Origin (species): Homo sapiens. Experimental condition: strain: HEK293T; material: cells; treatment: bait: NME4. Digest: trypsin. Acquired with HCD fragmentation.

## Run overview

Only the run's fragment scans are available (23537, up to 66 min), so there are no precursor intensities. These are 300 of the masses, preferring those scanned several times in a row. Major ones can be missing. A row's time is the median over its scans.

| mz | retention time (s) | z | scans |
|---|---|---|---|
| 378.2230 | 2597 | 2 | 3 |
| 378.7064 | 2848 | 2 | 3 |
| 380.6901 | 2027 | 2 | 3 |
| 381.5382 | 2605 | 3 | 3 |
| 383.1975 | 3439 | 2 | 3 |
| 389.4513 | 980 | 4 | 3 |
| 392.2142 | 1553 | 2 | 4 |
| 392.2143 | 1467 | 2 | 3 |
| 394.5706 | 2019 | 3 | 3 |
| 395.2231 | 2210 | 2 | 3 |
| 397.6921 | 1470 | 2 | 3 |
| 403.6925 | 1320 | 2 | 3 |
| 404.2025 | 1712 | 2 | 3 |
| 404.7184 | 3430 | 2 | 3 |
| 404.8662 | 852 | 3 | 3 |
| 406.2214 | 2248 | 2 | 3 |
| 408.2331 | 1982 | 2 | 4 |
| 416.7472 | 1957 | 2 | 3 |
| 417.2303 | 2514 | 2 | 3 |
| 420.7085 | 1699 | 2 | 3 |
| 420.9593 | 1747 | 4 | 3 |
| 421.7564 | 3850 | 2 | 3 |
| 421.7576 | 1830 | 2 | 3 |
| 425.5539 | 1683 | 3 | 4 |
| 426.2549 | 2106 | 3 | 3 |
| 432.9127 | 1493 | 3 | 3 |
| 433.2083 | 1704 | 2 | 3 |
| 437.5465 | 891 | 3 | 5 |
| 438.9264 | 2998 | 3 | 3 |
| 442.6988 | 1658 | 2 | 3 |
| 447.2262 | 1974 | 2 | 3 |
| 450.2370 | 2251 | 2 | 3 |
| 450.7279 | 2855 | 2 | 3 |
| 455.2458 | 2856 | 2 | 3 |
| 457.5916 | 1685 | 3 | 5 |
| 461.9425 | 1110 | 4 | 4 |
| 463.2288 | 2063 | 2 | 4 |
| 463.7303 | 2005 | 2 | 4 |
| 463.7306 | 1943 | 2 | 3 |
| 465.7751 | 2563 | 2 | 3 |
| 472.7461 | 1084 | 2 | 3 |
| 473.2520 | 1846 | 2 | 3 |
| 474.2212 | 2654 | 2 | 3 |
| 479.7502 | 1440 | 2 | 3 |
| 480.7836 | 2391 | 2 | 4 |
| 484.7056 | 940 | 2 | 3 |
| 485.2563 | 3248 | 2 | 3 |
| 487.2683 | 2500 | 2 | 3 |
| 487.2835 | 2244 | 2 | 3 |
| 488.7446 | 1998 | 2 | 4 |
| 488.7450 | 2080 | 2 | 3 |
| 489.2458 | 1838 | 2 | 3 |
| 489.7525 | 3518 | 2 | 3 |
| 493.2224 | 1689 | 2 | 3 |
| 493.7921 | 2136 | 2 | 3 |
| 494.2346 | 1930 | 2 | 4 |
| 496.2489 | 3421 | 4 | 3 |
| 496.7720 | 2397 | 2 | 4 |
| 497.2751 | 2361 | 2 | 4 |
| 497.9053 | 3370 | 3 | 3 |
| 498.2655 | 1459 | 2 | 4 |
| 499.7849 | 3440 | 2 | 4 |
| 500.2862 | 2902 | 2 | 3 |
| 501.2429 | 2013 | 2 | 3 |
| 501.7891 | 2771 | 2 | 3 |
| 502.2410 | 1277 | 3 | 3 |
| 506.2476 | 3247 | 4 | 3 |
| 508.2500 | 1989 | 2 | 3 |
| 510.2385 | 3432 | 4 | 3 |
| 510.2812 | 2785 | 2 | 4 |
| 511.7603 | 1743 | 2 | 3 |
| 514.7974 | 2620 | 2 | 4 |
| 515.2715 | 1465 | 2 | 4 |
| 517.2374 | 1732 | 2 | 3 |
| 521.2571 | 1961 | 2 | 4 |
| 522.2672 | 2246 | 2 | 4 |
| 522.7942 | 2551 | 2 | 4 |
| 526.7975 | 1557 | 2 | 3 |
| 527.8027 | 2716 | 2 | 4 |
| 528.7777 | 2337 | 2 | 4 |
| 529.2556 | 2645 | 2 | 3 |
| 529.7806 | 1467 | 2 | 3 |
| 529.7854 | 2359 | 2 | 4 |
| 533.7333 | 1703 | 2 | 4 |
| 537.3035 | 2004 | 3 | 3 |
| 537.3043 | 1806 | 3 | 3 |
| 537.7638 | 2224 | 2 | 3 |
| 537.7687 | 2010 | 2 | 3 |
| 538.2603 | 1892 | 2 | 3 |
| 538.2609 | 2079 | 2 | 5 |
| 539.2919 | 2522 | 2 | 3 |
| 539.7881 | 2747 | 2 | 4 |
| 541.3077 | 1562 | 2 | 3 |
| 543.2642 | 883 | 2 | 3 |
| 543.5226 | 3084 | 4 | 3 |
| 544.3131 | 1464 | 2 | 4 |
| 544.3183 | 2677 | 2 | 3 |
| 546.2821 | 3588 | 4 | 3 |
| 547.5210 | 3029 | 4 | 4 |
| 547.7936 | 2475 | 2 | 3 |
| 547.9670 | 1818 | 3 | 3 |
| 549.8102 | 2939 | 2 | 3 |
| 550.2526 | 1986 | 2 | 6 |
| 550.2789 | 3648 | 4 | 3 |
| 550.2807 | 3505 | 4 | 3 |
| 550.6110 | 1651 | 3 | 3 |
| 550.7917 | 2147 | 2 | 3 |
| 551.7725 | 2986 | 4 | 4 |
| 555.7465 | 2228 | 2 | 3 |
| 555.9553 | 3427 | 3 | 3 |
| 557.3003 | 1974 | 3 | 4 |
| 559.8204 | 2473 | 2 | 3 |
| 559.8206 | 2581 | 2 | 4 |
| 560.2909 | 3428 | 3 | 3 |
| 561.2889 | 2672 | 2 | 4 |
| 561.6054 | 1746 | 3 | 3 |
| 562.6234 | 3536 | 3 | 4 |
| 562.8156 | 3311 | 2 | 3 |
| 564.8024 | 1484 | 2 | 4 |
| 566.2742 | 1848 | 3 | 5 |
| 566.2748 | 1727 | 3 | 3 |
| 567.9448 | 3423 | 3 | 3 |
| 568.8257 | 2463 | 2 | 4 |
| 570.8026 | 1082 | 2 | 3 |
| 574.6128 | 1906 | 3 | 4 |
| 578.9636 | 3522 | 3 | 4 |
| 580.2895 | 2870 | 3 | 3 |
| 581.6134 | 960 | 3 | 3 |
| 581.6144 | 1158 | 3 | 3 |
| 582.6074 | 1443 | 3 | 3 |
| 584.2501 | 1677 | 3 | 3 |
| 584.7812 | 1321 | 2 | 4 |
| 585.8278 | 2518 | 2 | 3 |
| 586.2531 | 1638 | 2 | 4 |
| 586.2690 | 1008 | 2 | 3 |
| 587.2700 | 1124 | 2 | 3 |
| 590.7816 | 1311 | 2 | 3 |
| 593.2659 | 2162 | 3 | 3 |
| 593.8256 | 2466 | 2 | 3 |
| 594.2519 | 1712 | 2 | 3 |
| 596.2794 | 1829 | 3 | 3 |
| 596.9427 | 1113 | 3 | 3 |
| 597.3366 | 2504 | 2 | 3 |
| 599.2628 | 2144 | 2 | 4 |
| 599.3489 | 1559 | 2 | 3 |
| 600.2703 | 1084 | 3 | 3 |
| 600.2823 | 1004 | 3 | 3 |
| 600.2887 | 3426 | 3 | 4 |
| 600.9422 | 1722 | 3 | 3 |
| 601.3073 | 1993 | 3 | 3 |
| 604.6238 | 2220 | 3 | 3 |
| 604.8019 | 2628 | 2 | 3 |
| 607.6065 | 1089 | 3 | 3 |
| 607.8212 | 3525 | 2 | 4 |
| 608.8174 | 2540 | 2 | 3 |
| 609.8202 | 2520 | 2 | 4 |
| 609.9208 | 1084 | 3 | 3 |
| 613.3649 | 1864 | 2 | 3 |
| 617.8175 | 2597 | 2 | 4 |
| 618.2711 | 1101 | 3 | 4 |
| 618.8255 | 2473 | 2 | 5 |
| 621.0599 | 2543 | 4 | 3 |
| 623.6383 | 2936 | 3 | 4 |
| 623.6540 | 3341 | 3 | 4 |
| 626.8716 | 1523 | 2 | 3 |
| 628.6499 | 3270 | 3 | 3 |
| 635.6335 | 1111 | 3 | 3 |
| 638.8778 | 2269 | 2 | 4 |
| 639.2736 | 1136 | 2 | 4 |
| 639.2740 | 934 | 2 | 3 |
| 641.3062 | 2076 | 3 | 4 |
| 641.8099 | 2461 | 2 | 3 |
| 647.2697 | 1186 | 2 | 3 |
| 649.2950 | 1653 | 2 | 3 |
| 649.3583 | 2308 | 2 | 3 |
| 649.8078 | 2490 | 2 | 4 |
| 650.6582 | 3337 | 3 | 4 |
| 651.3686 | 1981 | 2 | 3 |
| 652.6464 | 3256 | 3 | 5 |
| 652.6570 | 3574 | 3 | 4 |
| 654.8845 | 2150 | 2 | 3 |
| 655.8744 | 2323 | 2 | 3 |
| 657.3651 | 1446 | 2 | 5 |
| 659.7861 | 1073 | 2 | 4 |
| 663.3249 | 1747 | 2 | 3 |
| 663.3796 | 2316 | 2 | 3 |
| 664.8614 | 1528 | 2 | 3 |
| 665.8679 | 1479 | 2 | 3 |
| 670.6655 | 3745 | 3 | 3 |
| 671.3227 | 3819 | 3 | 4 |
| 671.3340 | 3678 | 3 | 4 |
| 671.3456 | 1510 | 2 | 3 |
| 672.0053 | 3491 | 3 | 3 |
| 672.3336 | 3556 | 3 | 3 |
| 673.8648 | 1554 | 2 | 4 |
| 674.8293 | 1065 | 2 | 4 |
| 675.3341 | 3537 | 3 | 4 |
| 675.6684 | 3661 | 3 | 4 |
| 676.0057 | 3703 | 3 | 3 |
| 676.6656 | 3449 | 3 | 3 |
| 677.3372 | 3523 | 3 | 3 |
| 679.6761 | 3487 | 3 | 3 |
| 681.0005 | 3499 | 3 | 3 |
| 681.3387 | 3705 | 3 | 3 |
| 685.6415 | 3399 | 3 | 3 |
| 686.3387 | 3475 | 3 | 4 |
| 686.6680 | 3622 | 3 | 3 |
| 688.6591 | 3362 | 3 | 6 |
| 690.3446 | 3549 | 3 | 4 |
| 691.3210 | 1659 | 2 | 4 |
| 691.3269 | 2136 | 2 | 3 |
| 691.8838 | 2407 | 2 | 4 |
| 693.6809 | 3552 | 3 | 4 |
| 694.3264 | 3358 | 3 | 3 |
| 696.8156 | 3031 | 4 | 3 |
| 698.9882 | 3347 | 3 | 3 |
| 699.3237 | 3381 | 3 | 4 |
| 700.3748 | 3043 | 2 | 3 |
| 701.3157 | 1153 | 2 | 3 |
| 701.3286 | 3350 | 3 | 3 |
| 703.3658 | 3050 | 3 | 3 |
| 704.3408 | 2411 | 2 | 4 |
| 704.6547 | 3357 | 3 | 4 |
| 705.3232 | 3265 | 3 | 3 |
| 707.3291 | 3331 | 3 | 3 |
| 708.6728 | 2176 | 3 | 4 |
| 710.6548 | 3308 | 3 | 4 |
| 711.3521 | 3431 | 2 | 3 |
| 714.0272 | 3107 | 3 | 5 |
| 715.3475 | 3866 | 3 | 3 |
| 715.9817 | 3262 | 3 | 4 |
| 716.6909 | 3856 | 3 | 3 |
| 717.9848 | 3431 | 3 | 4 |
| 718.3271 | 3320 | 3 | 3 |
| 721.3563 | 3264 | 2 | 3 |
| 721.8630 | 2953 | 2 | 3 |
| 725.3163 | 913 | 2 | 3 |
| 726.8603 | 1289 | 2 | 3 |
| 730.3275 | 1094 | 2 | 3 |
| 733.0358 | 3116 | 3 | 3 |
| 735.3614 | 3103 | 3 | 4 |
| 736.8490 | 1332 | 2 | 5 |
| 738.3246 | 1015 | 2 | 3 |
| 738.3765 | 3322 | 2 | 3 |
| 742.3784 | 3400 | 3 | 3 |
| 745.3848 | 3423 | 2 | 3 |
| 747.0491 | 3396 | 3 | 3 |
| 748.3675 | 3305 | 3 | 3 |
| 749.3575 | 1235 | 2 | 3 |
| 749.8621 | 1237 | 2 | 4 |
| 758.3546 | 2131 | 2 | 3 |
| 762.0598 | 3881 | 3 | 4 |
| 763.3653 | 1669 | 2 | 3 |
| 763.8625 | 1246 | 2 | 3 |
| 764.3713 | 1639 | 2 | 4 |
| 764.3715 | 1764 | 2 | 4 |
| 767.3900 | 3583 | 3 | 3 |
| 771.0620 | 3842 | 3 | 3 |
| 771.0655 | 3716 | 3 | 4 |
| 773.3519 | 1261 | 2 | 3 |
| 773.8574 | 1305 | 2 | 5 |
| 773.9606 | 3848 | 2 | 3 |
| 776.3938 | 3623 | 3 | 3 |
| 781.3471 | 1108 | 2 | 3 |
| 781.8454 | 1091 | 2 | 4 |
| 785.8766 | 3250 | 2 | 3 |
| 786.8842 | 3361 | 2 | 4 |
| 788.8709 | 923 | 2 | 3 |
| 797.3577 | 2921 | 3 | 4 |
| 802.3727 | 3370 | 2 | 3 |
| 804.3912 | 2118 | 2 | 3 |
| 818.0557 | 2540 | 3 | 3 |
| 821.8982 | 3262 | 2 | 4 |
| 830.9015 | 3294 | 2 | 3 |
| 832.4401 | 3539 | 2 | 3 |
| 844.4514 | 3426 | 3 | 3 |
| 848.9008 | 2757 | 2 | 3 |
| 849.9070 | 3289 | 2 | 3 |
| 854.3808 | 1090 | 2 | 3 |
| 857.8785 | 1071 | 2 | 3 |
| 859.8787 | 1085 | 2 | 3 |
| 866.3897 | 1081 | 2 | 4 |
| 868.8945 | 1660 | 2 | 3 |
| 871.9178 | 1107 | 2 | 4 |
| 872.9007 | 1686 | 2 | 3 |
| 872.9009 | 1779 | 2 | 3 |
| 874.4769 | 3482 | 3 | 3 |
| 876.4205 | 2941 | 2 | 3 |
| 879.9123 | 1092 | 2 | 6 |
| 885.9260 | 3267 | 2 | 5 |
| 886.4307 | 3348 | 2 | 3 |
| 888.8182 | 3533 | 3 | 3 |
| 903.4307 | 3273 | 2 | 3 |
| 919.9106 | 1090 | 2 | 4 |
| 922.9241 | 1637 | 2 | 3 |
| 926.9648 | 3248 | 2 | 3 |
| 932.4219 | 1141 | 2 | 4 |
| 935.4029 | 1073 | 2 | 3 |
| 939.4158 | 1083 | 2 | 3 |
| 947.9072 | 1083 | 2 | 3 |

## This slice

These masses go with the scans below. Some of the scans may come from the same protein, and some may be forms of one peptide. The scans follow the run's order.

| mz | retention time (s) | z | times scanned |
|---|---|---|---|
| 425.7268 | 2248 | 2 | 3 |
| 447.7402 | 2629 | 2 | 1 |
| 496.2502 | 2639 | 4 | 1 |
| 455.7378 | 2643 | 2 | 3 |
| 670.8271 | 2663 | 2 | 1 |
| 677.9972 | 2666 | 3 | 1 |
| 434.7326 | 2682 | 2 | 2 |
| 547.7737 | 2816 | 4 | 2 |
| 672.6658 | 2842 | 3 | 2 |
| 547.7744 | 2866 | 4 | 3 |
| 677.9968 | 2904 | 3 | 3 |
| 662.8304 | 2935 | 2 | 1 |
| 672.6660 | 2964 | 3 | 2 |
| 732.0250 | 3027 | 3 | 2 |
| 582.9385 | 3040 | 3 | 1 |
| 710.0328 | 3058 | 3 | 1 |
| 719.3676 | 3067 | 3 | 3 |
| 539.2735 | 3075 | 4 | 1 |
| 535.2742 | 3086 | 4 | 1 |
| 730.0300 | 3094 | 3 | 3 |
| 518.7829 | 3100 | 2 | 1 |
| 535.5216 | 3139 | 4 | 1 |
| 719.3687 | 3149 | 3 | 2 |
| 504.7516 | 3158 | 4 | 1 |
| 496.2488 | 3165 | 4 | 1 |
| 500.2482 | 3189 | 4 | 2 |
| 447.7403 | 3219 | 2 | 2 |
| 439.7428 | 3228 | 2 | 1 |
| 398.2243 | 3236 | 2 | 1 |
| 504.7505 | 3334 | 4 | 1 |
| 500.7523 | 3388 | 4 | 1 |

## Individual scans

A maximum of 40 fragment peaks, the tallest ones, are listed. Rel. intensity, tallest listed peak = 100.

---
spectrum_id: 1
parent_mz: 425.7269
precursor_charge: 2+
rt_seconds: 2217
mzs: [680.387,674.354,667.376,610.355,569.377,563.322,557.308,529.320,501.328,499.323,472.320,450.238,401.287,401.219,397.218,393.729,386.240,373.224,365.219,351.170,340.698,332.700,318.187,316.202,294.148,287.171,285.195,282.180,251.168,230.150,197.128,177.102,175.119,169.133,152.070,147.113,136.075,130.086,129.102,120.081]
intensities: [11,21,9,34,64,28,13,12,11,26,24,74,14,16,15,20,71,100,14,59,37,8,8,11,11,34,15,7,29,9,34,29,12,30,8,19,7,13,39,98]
Labelled peaks:
mz,ion
120.081,immonium F
129.102,y1-H2O
130.086,y1-NH3
147.113,y1
177.102,a2
230.150,y2-CH4SO
287.171,y3-CH4SO
294.148,y2
351.170,y3
365.219,y7-CH4SO++
373.224,a4
386.240,y4-CH4SO
393.729,parent-CH4SO++
397.218,y7++
401.219,b4
450.238,y4
499.323,y5-CH4SO
557.308,b6
563.322,y5
Assignment: GFT[-18.0106]LVGM[+15.9949]K
Certainty: high
Source protein: Nucleoside diphosphate kinase, mitochondrial (NME4, O00746)

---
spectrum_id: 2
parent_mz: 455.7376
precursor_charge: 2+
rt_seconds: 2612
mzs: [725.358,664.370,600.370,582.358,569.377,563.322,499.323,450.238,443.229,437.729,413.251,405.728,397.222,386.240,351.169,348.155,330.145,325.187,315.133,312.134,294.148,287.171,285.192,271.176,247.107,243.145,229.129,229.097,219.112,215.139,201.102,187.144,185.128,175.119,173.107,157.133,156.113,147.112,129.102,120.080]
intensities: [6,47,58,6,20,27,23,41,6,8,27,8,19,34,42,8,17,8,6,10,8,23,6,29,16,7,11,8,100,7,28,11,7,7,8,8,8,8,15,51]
Against scan 1, this peptide measures about 60.02 Da heavier. The peaks in common include that scan's y1, y2, y3, y4 and y5.
Labelled peaks:
mz,ion
120.080,immonium F
129.102,y1-H2O
147.112,y1
187.144,TL-CO internal
215.139,TL internal
219.112,a2
229.097,b2-H2O
247.107,b2
287.171,y3-CH4SO
294.148,y2
330.145,b3-H2O
348.155,b3
351.169,y3
386.240,y4-CH4SO
443.229,b4-H2O
450.238,y4
499.323,y5-CH4SO
563.322,y5
600.370,y6-CH4SO
664.370,y6
Assignment: [+42.0106]-GFTLVGM[+15.9949]K
Certainty: high
Source protein: Nucleoside diphosphate kinase, mitochondrial (NME4, O00746)

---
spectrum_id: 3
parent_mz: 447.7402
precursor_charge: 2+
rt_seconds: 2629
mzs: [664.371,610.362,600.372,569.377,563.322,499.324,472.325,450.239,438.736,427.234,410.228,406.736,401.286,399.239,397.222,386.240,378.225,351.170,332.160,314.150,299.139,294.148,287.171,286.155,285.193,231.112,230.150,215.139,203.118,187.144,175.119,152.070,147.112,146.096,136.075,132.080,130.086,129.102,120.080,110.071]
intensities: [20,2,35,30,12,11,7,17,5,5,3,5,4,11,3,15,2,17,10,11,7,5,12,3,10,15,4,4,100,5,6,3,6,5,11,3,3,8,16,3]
Compared with scan 2, the neutral mass is about 15.99 Da lighter. Shared peaks include that scan's y1, y2, y3, y4, y5 and y6. Moved by the same mass: scan 2's b2 to 231.112, b3 to 332.160.
Labelled peaks:
mz,ion
120.080,immonium F
129.102,y1-H2O
130.086,y1-NH3
147.112,y1
187.144,TL-CO internal
203.118,a2
215.139,TL internal
230.150,y2-CH4SO
231.112,b2
287.171,y3-CH4SO
294.148,y2
314.150,b3-H2O
332.160,b3
351.170,y3
386.240,y4-CH4SO
397.222,y7-H2O++
427.234,b4-H2O
438.736,parent-H2O++
450.239,y4
499.324,y5-CH4SO
563.322,y5
600.372,y6-CH4SO
664.371,y6
Assignment: [+26.0157]-GFTLVGM[+15.9949]K
Certainty: high
Source protein: Nucleoside diphosphate kinase, mitochondrial (NME4, O00746)

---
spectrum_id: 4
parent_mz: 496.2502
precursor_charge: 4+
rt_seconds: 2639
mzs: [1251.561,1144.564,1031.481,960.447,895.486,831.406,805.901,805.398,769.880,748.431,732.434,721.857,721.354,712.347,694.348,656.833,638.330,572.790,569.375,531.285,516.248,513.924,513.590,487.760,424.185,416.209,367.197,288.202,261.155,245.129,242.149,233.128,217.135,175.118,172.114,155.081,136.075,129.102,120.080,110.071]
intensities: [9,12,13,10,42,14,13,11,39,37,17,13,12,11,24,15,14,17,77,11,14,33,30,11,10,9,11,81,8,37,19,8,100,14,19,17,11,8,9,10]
Labelled peaks:
mz,ion
110.071,immonium H
136.075,immonium Y
175.118,y1
217.135,a2
242.149,LQ internal
245.129,b2
288.202,y2
416.209,y6++
513.590,y13+++
513.924,y13+++ M+1
516.248,y8++
531.285,y4
572.790,y9++
656.833,y11++
694.348,y5
712.347,y12-H2O++
721.354,y12++
721.857,y12++ M+1
769.880,y13++
805.398,y14++
805.901,y14++ M+1
831.406,y6
960.447,y7
1031.481,y8
1144.564,y9
Assignment: MLQAPES[-18.0106]VLAEHYQDLR
Certainty: high
Source protein: Nucleoside diphosphate kinase, mitochondrial (NME4, O00746)

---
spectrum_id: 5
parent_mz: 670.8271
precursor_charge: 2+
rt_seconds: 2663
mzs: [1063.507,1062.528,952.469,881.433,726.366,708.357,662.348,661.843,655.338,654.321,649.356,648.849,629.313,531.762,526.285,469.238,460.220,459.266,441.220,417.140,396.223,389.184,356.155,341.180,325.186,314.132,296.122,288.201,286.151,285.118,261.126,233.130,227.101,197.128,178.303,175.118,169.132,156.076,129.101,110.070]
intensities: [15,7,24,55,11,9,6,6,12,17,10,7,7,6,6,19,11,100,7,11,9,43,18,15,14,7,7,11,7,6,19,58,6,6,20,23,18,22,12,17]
Labelled peaks:
mz,ion
110.070,immonium H
156.076,y1
197.128,b2-CH4SO
227.101,PE internal
233.130,a2
261.126,b2
285.118,y2
296.122,PES-H2O internal
314.132,PES internal
325.186,b3-CH4SO
356.155,y3
389.184,b3
396.223,b4-CH4SO
441.220,y8++
460.220,b4
469.238,y4
526.285,PESVL internal
531.762,y10-H2O++
655.338,y6
881.433,y8
952.469,y9
1063.507,y10-NH3
Assignment: M[+15.9949]LQAPESVLAEH
Certainty: very high
Source protein: Nucleoside diphosphate kinase, mitochondrial (NME4, O00746)

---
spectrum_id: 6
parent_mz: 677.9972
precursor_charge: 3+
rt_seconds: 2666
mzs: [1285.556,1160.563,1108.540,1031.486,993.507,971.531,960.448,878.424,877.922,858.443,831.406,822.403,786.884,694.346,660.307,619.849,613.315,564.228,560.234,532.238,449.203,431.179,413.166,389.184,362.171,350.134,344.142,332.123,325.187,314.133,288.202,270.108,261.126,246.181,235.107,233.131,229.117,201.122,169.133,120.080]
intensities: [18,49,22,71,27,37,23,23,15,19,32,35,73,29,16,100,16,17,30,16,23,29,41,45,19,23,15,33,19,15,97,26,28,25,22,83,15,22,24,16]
Labelled peaks:
mz,ion
201.122,DL-CO internal
229.117,DL internal
233.131,a2
261.126,b2
288.202,y2
314.133,AP[+15.9949]E internal
325.187,b3-CH4SO
389.184,b3
613.315,y10-H2O++
694.346,y5
786.884,y13++
822.403,y14++
831.406,y6
877.922,y15-NH3++
878.424,y15-NH3++ M+1
960.448,y7
1031.486,y8
Assignment: M[+15.9949]LQAP[+15.9949]ESVLAEHYQDLR
Certainty: very low
Source protein: Nucleoside diphosphate kinase, mitochondrial (NME4, O00746), if the peptide is right

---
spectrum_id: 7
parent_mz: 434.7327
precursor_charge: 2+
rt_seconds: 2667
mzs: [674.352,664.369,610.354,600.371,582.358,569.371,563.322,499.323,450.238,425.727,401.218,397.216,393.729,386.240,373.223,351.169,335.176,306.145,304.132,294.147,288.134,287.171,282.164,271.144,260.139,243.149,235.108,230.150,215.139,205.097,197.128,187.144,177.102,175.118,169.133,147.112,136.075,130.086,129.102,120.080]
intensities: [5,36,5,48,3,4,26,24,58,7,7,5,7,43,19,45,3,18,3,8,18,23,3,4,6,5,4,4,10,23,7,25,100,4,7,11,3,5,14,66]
Against scan 1, the neutral mass is about 18.01 Da heavier. Shared peaks include that scan's y1, y2, y3, y4 and y5.
Labelled peaks:
mz,ion
120.080,immonium F
129.102,y1-H2O
130.086,y1-NH3
147.112,y1
177.102,a2
187.144,TL-CO internal
197.128,TL-H2O internal
205.097,b2
215.139,TL internal
230.150,y2-CH4SO
282.164,y5++
287.171,y3-CH4SO
288.134,b3-H2O
294.147,y2
304.132,VGM[+15.9949] internal
306.145,b3
351.169,y3
386.240,y4-CH4SO
397.216,y7-H2O++
401.218,b4-H2O
425.727,parent-H2O++
450.238,y4
499.323,y5-CH4SO
563.322,y5
600.371,y6-CH4SO
664.369,y6
Assignment: GFTLVGM[+15.9949]K
Certainty: very high
Source protein: Nucleoside diphosphate kinase, mitochondrial (NME4, O00746)

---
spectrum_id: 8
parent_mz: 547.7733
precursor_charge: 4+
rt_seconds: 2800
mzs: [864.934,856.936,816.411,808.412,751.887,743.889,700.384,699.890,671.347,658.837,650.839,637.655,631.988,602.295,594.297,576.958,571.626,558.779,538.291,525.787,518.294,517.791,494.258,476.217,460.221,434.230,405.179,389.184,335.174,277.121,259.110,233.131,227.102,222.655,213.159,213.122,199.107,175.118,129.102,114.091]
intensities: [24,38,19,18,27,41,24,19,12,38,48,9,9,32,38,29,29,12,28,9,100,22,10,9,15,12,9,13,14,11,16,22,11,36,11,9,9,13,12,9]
Labelled peaks:
mz,ion
175.118,y1
213.159,VL internal
222.655,y3++
233.131,a2
389.184,b3
434.230,y10+++
460.221,b4
494.258,y7++
558.779,y8++
576.958,y14+++
594.297,y9++
650.839,y10++
743.889,y12++
808.412,y13++
864.934,y14++
Assignment: M[+15.9949]LQAP[+15.9949]ESVLAEHYQDLRR
Certainty: low
Source protein: Nucleoside diphosphate kinase, mitochondrial (NME4, O00746), if the peptide is right

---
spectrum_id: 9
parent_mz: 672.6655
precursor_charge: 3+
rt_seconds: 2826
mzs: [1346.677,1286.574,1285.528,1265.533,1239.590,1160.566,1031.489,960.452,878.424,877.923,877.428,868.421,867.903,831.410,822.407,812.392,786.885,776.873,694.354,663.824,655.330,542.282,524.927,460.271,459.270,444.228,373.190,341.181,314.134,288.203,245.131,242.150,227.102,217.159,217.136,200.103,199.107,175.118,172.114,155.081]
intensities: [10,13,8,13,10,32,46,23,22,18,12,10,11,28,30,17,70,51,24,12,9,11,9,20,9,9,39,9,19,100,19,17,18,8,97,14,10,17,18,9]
Labelled peaks: -
Assignment: unknown

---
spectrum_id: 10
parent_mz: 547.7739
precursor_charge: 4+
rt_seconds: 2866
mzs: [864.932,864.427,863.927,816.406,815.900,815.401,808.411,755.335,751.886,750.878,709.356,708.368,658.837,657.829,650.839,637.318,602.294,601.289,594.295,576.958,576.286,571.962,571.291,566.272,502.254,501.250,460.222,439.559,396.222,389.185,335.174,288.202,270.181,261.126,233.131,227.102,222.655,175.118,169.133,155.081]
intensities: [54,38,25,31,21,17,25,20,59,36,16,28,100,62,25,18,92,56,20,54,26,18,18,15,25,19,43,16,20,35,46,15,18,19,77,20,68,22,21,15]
Relative to scan 5, this peptide measures about 847.43 Da heavier. The peaks in common include that scan's b2, b3 and b4. Shifted by that mass, divided by the ion's charge: scan 5's y8++ to 864.932 (y14++ here).
Labelled peaks:
mz,ion
175.118,y1
222.655,y3++
227.102,PE internal
233.131,a2
261.126,b2
335.174,y7+++
389.185,b3
396.222,b4-CH4SO
439.559,y10+++
460.222,b4
502.254,y7++
576.958,y14+++
602.294,y9++
658.837,y10++
708.368,y11++
751.886,y12++
755.335,b7-H2O
808.411,b8-CH4SO
816.406,y13++
864.932,y14++
Assignment: M[+15.9949]LQAPESVLAEH[+15.9949]YQDLRR
Certainty: moderate
Source protein: Nucleoside diphosphate kinase, mitochondrial (NME4, O00746), if the peptide is right

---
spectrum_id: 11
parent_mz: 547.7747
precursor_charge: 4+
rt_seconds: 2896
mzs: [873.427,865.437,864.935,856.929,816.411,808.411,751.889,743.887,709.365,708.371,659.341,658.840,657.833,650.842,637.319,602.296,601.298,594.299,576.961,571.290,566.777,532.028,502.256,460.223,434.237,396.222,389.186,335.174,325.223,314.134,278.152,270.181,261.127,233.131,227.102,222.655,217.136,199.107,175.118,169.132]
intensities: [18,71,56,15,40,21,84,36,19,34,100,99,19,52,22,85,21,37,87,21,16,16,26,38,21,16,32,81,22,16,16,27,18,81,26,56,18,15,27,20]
Against scan 5, the neutral mass is about 847.43 Da heavier. Shared peaks include that scan's b2, b3 and b4. Shifted by that mass, divided by the ion's charge: that scan's y8++ to 864.935 (y14++ here).
Labelled peaks:
mz,ion
175.118,y1
199.107,PE-CO internal
222.655,y3++
227.102,PE internal
233.131,a2
261.127,b2
314.134,PES internal
335.174,y7+++
389.186,b3
396.222,b4-CH4SO
460.223,b4
502.256,y7++
566.777,y8++
576.961,y14+++
602.296,y9++
658.840,y10++
659.341,y10++ M+1
708.371,y11++
751.889,y12++
816.411,y13++
864.935,y14++
865.437,y14++ M+1
Assignment: M[+15.9949]LQAPESVLAEH[+15.9949]YQDLRR
Certainty: moderate
Source protein: Nucleoside diphosphate kinase, mitochondrial (NME4, O00746), if the peptide is right

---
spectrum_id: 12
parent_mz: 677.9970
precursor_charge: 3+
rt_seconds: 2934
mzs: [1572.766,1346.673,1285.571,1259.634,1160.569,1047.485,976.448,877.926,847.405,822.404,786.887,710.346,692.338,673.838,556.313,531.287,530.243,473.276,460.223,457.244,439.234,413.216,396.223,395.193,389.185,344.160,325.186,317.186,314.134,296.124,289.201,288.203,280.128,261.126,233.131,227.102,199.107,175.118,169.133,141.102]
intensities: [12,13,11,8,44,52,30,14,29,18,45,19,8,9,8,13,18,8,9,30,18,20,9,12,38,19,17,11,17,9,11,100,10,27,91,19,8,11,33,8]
Labelled peaks: -
Assignment: none found

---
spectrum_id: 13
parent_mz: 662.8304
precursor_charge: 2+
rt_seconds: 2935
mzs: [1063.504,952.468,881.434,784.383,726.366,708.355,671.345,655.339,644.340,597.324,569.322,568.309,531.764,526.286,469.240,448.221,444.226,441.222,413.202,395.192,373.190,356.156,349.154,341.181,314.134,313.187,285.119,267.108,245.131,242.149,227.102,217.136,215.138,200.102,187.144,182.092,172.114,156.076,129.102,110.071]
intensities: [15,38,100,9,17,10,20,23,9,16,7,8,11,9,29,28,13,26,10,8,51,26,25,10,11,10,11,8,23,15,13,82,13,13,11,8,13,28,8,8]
Relative to scan 5, the neutral mass is about 15.99 Da lighter. The peaks in common include scan 5's y1, y2, y3, y4, y6, y8, y8++ and y9. Moved by the same mass: that scan's b2 to 245.131, b3 to 373.190, b4 to 444.226.
Labelled peaks:
mz,ion
110.071,immonium H
156.076,y1
200.102,QA internal
217.136,a2
227.102,PE internal
242.149,LQ internal
245.131,b2
267.108,y2-H2O
285.119,y2
313.187,LQA internal
314.134,PES internal
356.156,y3
373.190,b3
413.202,PESV internal
441.222,y8++
444.226,b4
469.240,y4
526.286,PESVL internal
531.764,y10-H2O++
568.309,y5
597.324,PESVLA internal
655.339,y6
784.383,y7
881.434,y8
952.468,y9
1063.504,y10-NH3
Assignment: MLQAPESVLAEH
Certainty: very high
Source protein: Nucleoside diphosphate kinase, mitochondrial (NME4, O00746)

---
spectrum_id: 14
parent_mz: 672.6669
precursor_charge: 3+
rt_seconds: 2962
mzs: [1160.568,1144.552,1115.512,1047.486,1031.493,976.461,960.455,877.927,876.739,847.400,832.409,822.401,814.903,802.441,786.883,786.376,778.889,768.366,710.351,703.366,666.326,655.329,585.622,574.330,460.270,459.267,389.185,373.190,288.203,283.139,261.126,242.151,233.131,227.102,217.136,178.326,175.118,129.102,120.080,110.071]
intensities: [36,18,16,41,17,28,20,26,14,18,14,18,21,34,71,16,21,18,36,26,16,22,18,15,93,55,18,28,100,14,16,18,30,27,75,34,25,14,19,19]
Labelled peaks: -
Assignment: no reliable match

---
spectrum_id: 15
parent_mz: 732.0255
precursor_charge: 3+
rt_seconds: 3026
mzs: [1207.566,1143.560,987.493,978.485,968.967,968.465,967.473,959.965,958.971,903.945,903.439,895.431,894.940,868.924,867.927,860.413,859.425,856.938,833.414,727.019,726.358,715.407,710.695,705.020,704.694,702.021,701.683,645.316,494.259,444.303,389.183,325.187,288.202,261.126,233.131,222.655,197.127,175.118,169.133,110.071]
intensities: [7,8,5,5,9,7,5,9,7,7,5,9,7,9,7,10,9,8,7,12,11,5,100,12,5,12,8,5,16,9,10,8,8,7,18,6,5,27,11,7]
Labelled peaks:
mz,ion
110.071,immonium H
175.118,y1
197.127,b2-CH4SO
222.655,y3++
233.131,a2
261.126,b2
325.187,b3-CH4SO
389.183,b3
444.303,y3
494.259,y7++
645.316,y16+++
710.695,parent-CH4SO+++
726.358,parent-NH3+++
833.414,y6-NH3
859.425,y14-NH3++
867.927,y14++
894.940,y15-NH3++
903.439,y15++
903.945,y15++ M+1
958.971,y16-NH3++
967.473,y16++
1143.560,b11-CH4SO
1207.566,b11
Assignment: M[+15.9949]LQAPESVLAEHYQDLRR + a sodium ion in place of a proton (+21.982 Da) (site open)
Certainty: low
Source protein: Nucleoside diphosphate kinase, mitochondrial (NME4, O00746), if the peptide is right

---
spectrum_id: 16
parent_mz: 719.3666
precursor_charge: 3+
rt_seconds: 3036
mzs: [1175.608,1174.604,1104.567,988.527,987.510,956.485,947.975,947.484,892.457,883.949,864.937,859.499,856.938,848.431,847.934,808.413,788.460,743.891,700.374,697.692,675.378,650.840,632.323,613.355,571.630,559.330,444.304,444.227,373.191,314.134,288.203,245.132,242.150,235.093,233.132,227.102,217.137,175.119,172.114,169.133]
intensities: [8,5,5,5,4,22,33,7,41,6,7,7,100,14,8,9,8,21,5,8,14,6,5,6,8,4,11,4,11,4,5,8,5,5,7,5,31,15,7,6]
Relative to scan 13, this peptide measures about 831.43 Da heavier. The peaks in common include scan 13's b2, b3 and b4. Moved by the same mass, divided by the ion's charge: that scan's y1 to 987.510 (y7 here), y8++ to 856.938 (y14++ here).
Labelled peaks:
mz,ion
175.119,y1
217.137,a2
227.102,PE internal
242.150,LQ internal
245.132,b2
314.134,PES internal
373.191,b3
444.227,b4
444.304,y3
559.330,y4
650.840,y10++
700.374,y11++
743.891,y12++
808.413,y13++
847.934,y14-H2O++
848.431,y14-NH3++
856.938,y14++
883.949,y15-NH3++
892.457,y15++
947.484,y16-H2O++
947.975,y16-NH3++
956.485,y16++
987.510,y7
Assignment: MLQAPESVLAEHYQDLRR
Certainty: very high
Source protein: Nucleoside diphosphate kinase, mitochondrial (NME4, O00746)

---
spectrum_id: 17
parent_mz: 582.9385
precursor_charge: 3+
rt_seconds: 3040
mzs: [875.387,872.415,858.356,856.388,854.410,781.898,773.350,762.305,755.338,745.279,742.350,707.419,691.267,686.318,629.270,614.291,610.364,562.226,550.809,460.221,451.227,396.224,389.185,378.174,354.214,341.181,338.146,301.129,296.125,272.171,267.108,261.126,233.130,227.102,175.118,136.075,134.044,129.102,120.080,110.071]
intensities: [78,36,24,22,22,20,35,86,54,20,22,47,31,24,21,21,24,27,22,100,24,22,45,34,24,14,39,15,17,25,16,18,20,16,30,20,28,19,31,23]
Compared with scan 5, the neutral mass is about 406.15 Da heavier. The peaks in common include scan 5's b2, b3 and b4. Moved by the same mass: that scan's y1 to 562.226 (y4 here), y2 to 691.267 (y5 here), y3 to 762.305 (y6 here), y4 to 875.387 (y7 here).
Labelled peaks:
mz,ion
110.071,immonium H
134.044,y1
136.075,immonium Y
227.102,PE internal
233.130,a2
261.126,b2
267.108,EH internal
301.129,HY internal
338.146,AEH internal
389.185,b3
396.224,b4-CH4SO
451.227,LAEH internal
460.221,b4
562.226,y4
686.318,b6
691.267,y5
745.279,y6-NH3
755.338,b7-H2O
762.305,y6
773.350,b7
854.410,b8-H2O
858.356,y7-NH3
872.415,b8
875.387,y7
Assignment: M[+15.9949]LQAPESVLAEHYQD
Certainty: very high
Source protein: Nucleoside diphosphate kinase, mitochondrial (NME4, O00746)

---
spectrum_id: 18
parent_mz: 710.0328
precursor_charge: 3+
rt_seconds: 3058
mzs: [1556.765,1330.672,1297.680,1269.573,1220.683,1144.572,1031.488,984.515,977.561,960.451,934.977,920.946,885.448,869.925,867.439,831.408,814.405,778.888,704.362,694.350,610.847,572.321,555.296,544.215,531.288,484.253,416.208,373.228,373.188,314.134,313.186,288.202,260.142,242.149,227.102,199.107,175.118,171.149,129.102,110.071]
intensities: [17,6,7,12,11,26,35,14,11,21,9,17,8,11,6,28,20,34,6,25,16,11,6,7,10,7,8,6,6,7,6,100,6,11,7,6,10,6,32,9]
Compared with scan 4, the neutral mass is about 146.10 Da heavier. Recurring here: scan 4's y2, y4, y5, y6, y6++, y7, y8 and y9.
Labelled peaks:
mz,ion
110.071,immonium H
175.118,y1
199.107,PE-CO internal
227.102,PE internal
242.149,LQ internal
260.142,b2
288.202,y2
313.186,LQA internal
314.134,PES internal
373.188,MLQ internal
373.228,b3
416.208,y6++
484.253,b4-NH3
531.288,y4
544.215,HYQD internal
555.296,b5-NH3
572.321,b5
694.350,y5
704.362,parent-NH3+++
778.888,y13++
814.405,y14++
831.408,y6
867.439,b8-H2O
869.925,y15-NH3++
885.448,b8
920.946,b16++
934.977,y16++
960.451,y7
984.515,b9
1031.488,y8
1144.572,y9
1297.680,b12
1330.672,y11
1556.765,y13
Assignment: KMLQAPESVLAEHYQDLR
Certainty: very high
Source protein: Nucleoside diphosphate kinase, mitochondrial (NME4, O00746)

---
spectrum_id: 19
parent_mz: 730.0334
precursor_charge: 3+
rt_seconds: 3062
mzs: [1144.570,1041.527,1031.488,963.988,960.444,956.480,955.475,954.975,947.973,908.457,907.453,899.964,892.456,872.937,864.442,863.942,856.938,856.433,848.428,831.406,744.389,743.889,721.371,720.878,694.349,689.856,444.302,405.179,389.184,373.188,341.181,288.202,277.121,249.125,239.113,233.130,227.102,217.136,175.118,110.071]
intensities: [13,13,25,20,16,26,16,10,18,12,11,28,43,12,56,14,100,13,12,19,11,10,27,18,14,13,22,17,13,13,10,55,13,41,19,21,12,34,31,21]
Labelled peaks:
mz,ion
110.071,immonium H
175.118,y1
249.125,a2
277.121,b2
405.179,b3
444.302,y3
743.889,y12++
744.389,y12++ M+1
848.428,y14-NH3++
856.938,y14++
892.456,y15++
947.973,y16-NH3++
956.480,y16++
Assignment: M[+31.9898]LQAPESVLAEHYQDLRR
Certainty: low
Source protein: Nucleoside diphosphate kinase, mitochondrial (NME4, O00746), if the peptide is right

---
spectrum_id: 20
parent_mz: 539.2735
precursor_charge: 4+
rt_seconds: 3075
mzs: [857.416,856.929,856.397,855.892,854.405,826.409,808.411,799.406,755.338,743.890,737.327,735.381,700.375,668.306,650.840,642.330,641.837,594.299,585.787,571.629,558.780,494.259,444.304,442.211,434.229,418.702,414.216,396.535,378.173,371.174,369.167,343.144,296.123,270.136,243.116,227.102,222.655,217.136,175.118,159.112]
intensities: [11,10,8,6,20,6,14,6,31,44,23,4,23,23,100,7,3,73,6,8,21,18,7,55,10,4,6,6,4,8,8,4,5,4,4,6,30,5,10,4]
Labelled peaks: -
Assignment: not identified

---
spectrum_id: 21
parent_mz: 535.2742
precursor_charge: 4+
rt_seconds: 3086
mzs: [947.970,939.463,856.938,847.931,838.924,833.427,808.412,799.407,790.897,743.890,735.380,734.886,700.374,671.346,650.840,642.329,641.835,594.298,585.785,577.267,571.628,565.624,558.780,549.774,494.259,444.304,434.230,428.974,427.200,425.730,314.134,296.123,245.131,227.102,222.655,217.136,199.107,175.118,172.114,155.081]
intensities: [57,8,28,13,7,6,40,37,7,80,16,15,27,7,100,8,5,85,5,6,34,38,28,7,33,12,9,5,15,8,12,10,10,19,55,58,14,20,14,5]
Labelled peaks: -
Assignment: unassigned

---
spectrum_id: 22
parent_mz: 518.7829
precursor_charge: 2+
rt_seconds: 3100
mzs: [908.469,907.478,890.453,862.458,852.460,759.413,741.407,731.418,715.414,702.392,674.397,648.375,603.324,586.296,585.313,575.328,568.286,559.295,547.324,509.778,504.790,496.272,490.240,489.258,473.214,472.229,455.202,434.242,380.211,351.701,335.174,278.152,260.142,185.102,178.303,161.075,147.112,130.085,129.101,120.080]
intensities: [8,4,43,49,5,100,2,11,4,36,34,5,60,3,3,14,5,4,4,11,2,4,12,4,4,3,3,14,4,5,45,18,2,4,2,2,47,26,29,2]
Labelled peaks:
mz,ion
120.080,immonium F
129.101,y1-H2O
130.085,y1-NH3
147.112,y1
185.102,b1
260.142,y2-H2O
278.152,y2
335.174,y3
351.701,b6++
380.211,b7++
434.242,y4
472.229,b4-H2O
473.214,b4-NH3
490.240,b4
509.778,parent-H2O++
547.324,y5
575.328,a5
585.313,b5-H2O
586.296,b5-NH3
603.324,b5
648.375,y6
674.397,a6
702.392,b6
731.418,a7
741.407,b7-H2O
759.413,b7
852.460,y8
862.458,a8
890.453,b8
Assignment: [+27.9949]-RGFTLVGMK
Certainty: high
Source protein: Nucleoside diphosphate kinase, mitochondrial (NME4, O00746)

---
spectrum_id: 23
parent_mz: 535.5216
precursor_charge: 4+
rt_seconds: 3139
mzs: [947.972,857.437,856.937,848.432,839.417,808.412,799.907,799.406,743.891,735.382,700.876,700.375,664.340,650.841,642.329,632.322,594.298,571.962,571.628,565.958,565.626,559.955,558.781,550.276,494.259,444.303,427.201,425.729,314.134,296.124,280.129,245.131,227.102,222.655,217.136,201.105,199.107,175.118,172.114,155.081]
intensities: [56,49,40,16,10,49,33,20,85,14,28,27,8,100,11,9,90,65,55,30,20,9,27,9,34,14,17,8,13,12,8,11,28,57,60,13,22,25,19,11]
Against scan 16, this peptide measures about 17.02 Da lighter. Recurring here: that scan's b2, y1, y3, y10++, y11++, y12++, y13++ and y14++. Shifted by that mass, divided by the ion's charge: that scan's b4 to 427.201, y16++ to 947.972.
Labelled peaks:
mz,ion
175.118,y1
199.107,PE-CO internal
217.136,a2
222.655,y3++
227.102,PE internal
245.131,b2
280.129,Q[-17.0265]AP internal
296.124,PES-H2O internal
314.134,PES internal
425.729,y6++
427.201,b4
444.303,y3
494.259,y7++
558.781,y8++
571.628,y14+++
571.962,y14+++ M+1
594.298,y9++
632.322,y16+++
642.329,y10-NH3++
650.841,y10++
700.375,y11++
700.876,y11++ M+1
735.382,y12-NH3++
743.891,y12++
799.406,y13-H2O++
799.907,y13-H2O++ M+1
808.412,y13++
848.432,y14-NH3++
856.937,y14++
857.437,y14++ M+1
947.972,y16++
Assignment: MLQ[-17.0265]APESVLAEHYQDLRR
Certainty: moderate
Source protein: Nucleoside diphosphate kinase, mitochondrial (NME4, O00746), if the peptide is right

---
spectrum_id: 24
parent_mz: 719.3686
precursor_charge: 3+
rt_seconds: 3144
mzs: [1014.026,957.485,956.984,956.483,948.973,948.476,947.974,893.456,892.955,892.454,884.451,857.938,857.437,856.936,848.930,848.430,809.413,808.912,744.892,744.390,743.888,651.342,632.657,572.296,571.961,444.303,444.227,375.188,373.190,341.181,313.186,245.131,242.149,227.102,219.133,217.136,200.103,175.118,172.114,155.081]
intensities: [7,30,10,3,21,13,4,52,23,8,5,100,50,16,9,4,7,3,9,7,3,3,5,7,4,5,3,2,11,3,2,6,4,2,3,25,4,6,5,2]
Same precursor as scan 16, but 2 min later. The peaks in common include that scan's b3, b4, y1, y3, y12++, y14++, y15++ and y16++.
Labelled peaks:
mz,ion
175.118,y1
217.136,a2
245.131,b2
373.190,b3
444.227,b4
444.303,y3
743.888,y12++
848.430,y14-NH3++
856.936,y14++
892.454,y15++
947.974,y16-NH3++
956.483,y16++
Assignment: MLQAPESVLAEHYQDLRR
Certainty: high
Source protein: Nucleoside diphosphate kinase, mitochondrial (NME4, O00746)

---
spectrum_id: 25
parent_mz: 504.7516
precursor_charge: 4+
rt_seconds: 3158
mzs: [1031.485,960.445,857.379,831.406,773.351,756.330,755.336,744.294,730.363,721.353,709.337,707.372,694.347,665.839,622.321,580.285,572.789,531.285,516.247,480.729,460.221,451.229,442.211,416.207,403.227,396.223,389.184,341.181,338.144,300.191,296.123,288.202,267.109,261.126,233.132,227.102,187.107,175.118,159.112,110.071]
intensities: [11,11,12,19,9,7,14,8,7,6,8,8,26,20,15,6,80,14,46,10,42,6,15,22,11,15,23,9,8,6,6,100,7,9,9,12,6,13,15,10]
Relative to scan 17, this peptide measures about 269.18 Da heavier. Recurring here: scan 17's b2, b3, b4 and b7. Moved by the same mass: scan 17's y1 to 403.227 (y3 here), y4 to 831.406 (y6 here), y5 to 960.445 (y7 here), y6 to 1031.485 (y8 here).
Labelled peaks:
mz,ion
110.071,immonium H
159.112,SV-CO internal
175.118,y1
187.107,SV internal
227.102,PE internal
233.132,a2
261.126,b2
267.109,EH internal
288.202,y2
300.191,SVL internal
338.144,AEH internal
389.184,b3
396.223,b4-CH4SO
403.227,y3
416.207,y6++
442.211,b4-H2O
451.229,LAEH internal
460.221,b4
480.729,y7++
516.247,y8++
531.285,y4
572.789,y9++
622.321,y10++
665.839,y11++
694.347,y5
721.353,y12-H2O++
730.363,y12++
755.336,b7-H2O
773.351,b7
831.406,y6
960.445,y7
1031.485,y8
Assignment: M[+15.9949]LQAPESVLAEHYQDLR
Certainty: very high
Source protein: Nucleoside diphosphate kinase, mitochondrial (NME4, O00746)

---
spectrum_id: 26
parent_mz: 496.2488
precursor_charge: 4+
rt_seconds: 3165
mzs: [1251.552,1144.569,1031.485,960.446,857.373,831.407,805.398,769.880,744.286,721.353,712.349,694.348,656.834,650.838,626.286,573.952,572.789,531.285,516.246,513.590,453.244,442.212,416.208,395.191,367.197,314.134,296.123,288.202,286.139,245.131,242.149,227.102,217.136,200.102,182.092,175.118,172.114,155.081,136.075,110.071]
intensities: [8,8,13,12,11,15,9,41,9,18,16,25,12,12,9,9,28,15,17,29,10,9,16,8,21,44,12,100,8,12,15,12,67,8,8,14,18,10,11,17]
Same precursor as scan 4, but 9 min later. The peaks in common include scan 4's y8++, y9, y9++, y11++, y12++, y13++, y13+++ and y14++.
Labelled peaks:
mz,ion
110.071,immonium H
136.075,immonium Y
175.118,y1
200.102,QA internal
217.136,a2
227.102,PE internal
242.149,LQ internal
245.131,b2
288.202,y2
296.123,PES[-18.0106] internal
395.191,PES[-18.0106]V internal
416.208,y6++
513.590,y13+++
516.246,y8++
531.285,y4
572.789,y9++
656.834,y11++
694.348,y5
712.349,y12-H2O++
721.353,y12++
769.880,y13++
805.398,y14++
831.407,y6
960.446,y7
1031.485,y8
1144.569,y9
Assignment: MLQAPES[-18.0106]VLAEHYQDLR
Certainty: high
Source protein: Nucleoside diphosphate kinase, mitochondrial (NME4, O00746)

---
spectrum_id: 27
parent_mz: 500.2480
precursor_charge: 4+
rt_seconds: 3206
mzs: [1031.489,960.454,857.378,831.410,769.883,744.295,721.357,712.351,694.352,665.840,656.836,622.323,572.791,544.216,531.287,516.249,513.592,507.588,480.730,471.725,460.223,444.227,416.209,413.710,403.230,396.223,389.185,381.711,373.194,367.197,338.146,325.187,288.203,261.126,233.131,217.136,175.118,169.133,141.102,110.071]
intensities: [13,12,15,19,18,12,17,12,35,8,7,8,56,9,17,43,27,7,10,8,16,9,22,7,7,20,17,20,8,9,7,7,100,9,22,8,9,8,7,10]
Compared with scan 4, this peptide measures about 15.99 Da heavier. Shared peaks include that scan's y7, y8, y8++, y9++, y11++, y12++, y13++ and y13+++. Shifted by that mass: that scan's b2 to 261.126.
Labelled peaks:
mz,ion
110.071,immonium H
175.118,y1
233.131,a2
261.126,b2
288.203,y2
325.187,b3-CH4SO
338.146,AEH internal
389.185,b3
396.223,b4-CH4SO
403.230,y3
416.209,y6++
460.223,b4
471.725,y7-H2O++
480.730,y7++
513.592,y13+++
516.249,y8++
531.287,y4
544.216,HYQD internal
572.791,y9++
622.323,y10++
656.836,y11++
694.352,y5
712.351,y12-H2O++
721.357,y12++
769.883,y13++
831.410,y6
960.454,y7
1031.489,y8
Assignment: M[+15.9949]LQAPES[-18.0106]VLAEHYQDLR
Certainty: low
Close rivals: M[+15.9949]LQAPE[-18.0106]SVLAEHYQDLR (very low)
Source protein: Nucleoside diphosphate kinase, mitochondrial (NME4, O00746)

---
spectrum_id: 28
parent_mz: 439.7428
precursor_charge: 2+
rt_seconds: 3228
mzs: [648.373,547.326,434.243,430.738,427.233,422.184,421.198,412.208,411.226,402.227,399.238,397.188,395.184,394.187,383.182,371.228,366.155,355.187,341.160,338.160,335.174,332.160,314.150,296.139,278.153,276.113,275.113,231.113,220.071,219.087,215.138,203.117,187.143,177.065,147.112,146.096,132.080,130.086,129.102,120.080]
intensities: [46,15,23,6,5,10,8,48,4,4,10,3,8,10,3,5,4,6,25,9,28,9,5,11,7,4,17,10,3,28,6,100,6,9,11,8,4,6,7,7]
Compared with scan 3, the neutral mass is about 15.99 Da lighter. Recurring here: that scan's b2, b3 and y1. Moved by the same mass: scan 3's y2 to 278.153, y3 to 335.174, y4 to 434.243, y5 to 547.326, y6 to 648.373.
Labelled peaks:
mz,ion
120.080,immonium F
129.102,y1-H2O
130.086,y1-NH3
147.112,y1
187.143,TL-CO internal
203.117,a2
215.138,TL internal
231.113,b2
278.153,y2
314.150,b3-H2O
332.160,b3
335.174,y3
371.228,TLVG internal
427.233,b4-H2O
430.738,parent-H2O++
434.243,y4
547.326,y5
648.373,y6
Assignment: [+26.0157]-GFTLVGMK
Certainty: high
Source protein: Nucleoside diphosphate kinase, mitochondrial (NME4, O00746)

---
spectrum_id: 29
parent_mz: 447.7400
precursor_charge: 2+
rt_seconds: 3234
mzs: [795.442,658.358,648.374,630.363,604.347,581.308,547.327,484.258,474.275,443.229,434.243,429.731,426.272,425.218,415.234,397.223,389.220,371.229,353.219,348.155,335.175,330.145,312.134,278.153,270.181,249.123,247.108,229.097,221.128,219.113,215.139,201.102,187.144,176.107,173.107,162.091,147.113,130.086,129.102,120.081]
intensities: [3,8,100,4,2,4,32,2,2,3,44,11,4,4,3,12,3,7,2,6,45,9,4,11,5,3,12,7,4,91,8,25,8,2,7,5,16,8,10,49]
Relative to scan 2, this peptide measures about 16.00 Da lighter. The peaks in common include that scan's b2, b3 and y1. Moved by the same mass: scan 2's y2 to 278.153, y3 to 335.175, y4 to 434.243, y5 to 547.327, y6 to 648.374.
Labelled peaks:
mz,ion
120.081,immonium F
129.102,y1-H2O
130.086,y1-NH3
147.113,y1
187.144,TL-CO internal
215.139,TL internal
219.113,a2
221.128,FT-CO internal
229.097,b2-H2O
247.108,b2
249.123,FT internal
270.181,LVG internal
278.153,y2
330.145,b3-H2O
335.175,y3
348.155,b3
371.229,TLVG internal
389.220,y7-H2O++
434.243,y4
443.229,b4-H2O
547.327,y5
630.363,y6-H2O
648.374,y6
795.442,y7
Assignment: [+42.0106]-GFTLVGMK
Certainty: high
Source protein: Nucleoside diphosphate kinase, mitochondrial (NME4, O00746)

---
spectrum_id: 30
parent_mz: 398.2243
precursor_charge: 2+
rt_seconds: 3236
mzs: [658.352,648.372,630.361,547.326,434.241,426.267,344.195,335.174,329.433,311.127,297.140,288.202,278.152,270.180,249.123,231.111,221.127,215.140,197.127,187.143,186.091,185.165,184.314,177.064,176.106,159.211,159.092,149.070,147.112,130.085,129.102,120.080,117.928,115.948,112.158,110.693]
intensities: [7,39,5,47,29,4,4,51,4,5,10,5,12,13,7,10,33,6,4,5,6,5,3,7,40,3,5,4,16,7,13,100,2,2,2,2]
Compared with scan 28, this peptide measures about 83.04 Da lighter. Recurring here: scan 28's y1, y2, y3, y4, y5 and y6. Shifted by that mass: that scan's b3 to 249.123 (b2 here).
Labelled peaks:
mz,ion
120.080,immonium F
129.102,y1-H2O
130.085,y1-NH3
147.112,y1
187.143,TL-CO internal
197.127,TL-H2O internal
215.140,TL internal
221.127,a2
231.111,b2-H2O
249.123,b2
270.180,LVG internal
278.152,y2
335.174,y3
344.195,b3-H2O
434.241,y4
547.326,y5
630.361,y6-H2O
648.372,y6
Assignment: FTLVGMK
Certainty: very high
Source protein: Nucleoside diphosphate kinase, mitochondrial (NME4, O00746)

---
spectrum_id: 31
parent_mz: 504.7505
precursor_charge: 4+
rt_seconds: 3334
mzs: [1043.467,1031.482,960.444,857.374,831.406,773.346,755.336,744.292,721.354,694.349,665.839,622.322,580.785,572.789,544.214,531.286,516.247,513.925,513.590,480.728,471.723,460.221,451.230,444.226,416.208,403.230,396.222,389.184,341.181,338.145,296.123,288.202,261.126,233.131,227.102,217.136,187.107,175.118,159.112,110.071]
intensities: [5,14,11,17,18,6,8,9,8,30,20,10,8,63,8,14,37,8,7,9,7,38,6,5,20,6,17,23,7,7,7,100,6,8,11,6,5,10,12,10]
Same precursor as scan 25, but 3 min later. The peaks in common include scan 25's y6++, y7, y7++, y8, y8++, y9++, y10++ and y11++.
Labelled peaks:
mz,ion
110.071,immonium H
159.112,SV-CO internal
175.118,y1
187.107,SV internal
227.102,PE internal
233.131,a2
261.126,b2
288.202,y2
338.145,AEH internal
389.184,b3
396.222,b4-CH4SO
403.230,y3
416.208,y6++
444.226,y11+++
451.230,LAEH internal
460.221,b4
471.723,y7-H2O++
480.728,y7++
516.247,y8++
531.286,y4
544.214,HYQD internal
572.789,y9++
622.322,y10++
665.839,y11++
694.349,y5
721.354,y12-H2O++
755.336,b7-H2O
773.346,b7
831.406,y6
960.444,y7
1031.482,y8
Assignment: M[+15.9949]LQAPESVLAEHYQDLR
Certainty: very high
Source protein: Nucleoside diphosphate kinase, mitochondrial (NME4, O00746)

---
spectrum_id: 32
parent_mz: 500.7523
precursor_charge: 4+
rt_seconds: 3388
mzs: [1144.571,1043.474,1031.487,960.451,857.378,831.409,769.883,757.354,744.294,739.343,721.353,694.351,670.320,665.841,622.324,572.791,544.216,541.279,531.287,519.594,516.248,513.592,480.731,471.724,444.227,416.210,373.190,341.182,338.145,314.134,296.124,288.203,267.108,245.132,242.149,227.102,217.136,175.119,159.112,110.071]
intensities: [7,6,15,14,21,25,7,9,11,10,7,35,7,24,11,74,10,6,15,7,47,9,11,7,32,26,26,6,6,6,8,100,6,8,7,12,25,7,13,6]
Compared with scan 31, the neutral mass is about 15.99 Da lighter. Shared peaks include scan 31's y6++, y7, y7++, y8, y8++, y9++, y10++ and y11++. Shifted by that mass: that scan's b2 to 245.132, b3 to 373.190, b4 to 444.227, b7 to 757.354.
Labelled peaks:
mz,ion
110.071,immonium H
175.119,y1
217.136,a2
227.102,PE internal
242.149,LQ internal
245.132,b2
267.108,EH internal
288.203,y2
296.124,PES-H2O internal
314.134,PES internal
338.145,AEH internal
373.190,b3
416.210,y6++
444.227,b4
471.724,y7-H2O++
480.731,y7++
516.248,y8++
519.594,y13+++
531.287,y4
541.279,b5
544.216,HYQD internal
572.791,y9++
622.324,y10++
665.841,y11++
670.320,b6
694.351,y5
721.353,y12-H2O++
739.343,b7-H2O
757.354,b7
769.883,y13-H2O++
831.409,y6
960.451,y7
1031.487,y8
1144.571,y9
Assignment: MLQAPESVLAEHYQDLR
Certainty: very high
Source protein: Nucleoside diphosphate kinase, mitochondrial (NME4, O00746)

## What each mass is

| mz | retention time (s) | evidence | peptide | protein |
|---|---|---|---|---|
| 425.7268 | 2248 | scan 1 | GFT[-18.0106]LVGM[+15.9949]K | NME4 |
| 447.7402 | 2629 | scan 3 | [+26.0157]-GFTLVGM[+15.9949]K | NME4 |
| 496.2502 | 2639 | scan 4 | MLQAPES[-18.0106]VLAEHYQDLR | NME4 |
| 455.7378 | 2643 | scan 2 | [+42.0106]-GFTLVGM[+15.9949]K | NME4 |
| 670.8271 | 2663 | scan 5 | M[+15.9949]LQAPESVLAEH | NME4 |
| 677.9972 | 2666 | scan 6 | M[+15.9949]LQAP[+15.9949]ESVLAEHYQDLR (only a guess) | NME4, if the peptide is right |
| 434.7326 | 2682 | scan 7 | GFTLVGM[+15.9949]K | NME4 |
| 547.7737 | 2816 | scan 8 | M[+15.9949]LQAP[+15.9949]ESVLAEHYQDLRR (only a guess) | NME4, if the peptide is right |
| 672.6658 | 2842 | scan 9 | unknown | - |
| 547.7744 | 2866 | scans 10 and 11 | M[+15.9949]LQAPESVLAEH[+15.9949]YQDLRR (uncertain) | NME4, if the peptide is right |
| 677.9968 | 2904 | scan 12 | unknown | - |
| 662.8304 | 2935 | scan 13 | MLQAPESVLAEH | NME4 |
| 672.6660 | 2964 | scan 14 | unknown | - |
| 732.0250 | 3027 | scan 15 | M[+15.9949]LQAPESVLAEHYQDLRR, carrying a sodium ion in place of a proton (+21.982 Da) at an undetermined site (only a guess) | NME4, if the peptide is right |
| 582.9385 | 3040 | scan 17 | M[+15.9949]LQAPESVLAEHYQD | NME4 |
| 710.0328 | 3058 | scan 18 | KMLQAPESVLAEHYQDLR | NME4 |
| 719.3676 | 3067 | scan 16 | MLQAPESVLAEHYQDLRR | NME4 |
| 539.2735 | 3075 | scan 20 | unknown | - |
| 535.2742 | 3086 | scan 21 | unknown | - |
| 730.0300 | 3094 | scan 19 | M[+31.9898]LQAPESVLAEHYQDLRR (only a guess) | NME4, if the peptide is right |
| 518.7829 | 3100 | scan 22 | [+27.9949]-RGFTLVGMK | NME4 |
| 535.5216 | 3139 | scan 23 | MLQ[-17.0265]APESVLAEHYQDLRR (uncertain) | NME4, if the peptide is right |
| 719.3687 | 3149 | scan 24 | MLQAPESVLAEHYQDLRR | NME4 |
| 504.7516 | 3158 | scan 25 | M[+15.9949]LQAPESVLAEHYQDLR | NME4 |
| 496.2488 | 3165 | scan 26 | MLQAPES[-18.0106]VLAEHYQDLR | NME4 |
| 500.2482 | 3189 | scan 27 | M[+15.9949]LQAPES[-18.0106]VLAEHYQDLR (site uncertain) | NME4 |
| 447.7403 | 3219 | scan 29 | [+42.0106]-GFTLVGMK | NME4 |
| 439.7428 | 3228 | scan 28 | [+26.0157]-GFTLVGMK | NME4 |
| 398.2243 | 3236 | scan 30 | FTLVGMK | NME4 |
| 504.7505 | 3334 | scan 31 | M[+15.9949]LQAPESVLAEHYQDLR | NME4 |
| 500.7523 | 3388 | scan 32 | MLQAPESVLAEHYQDLR | NME4 |

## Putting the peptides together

- Scans 1, 2, 3, 4, 5, 7, 13, 16, 17, 18, 22, 24, 25, 26, 27, 28, 29, 30, 31 and 32: 8 peptides of Nucleoside diphosphate kinase, mitochondrial (NME4, O00746). These scans cover residues 64-90 of its 187 residues. Scans 6, 8, 10, 11, 15, 19 and 23 may belong here too.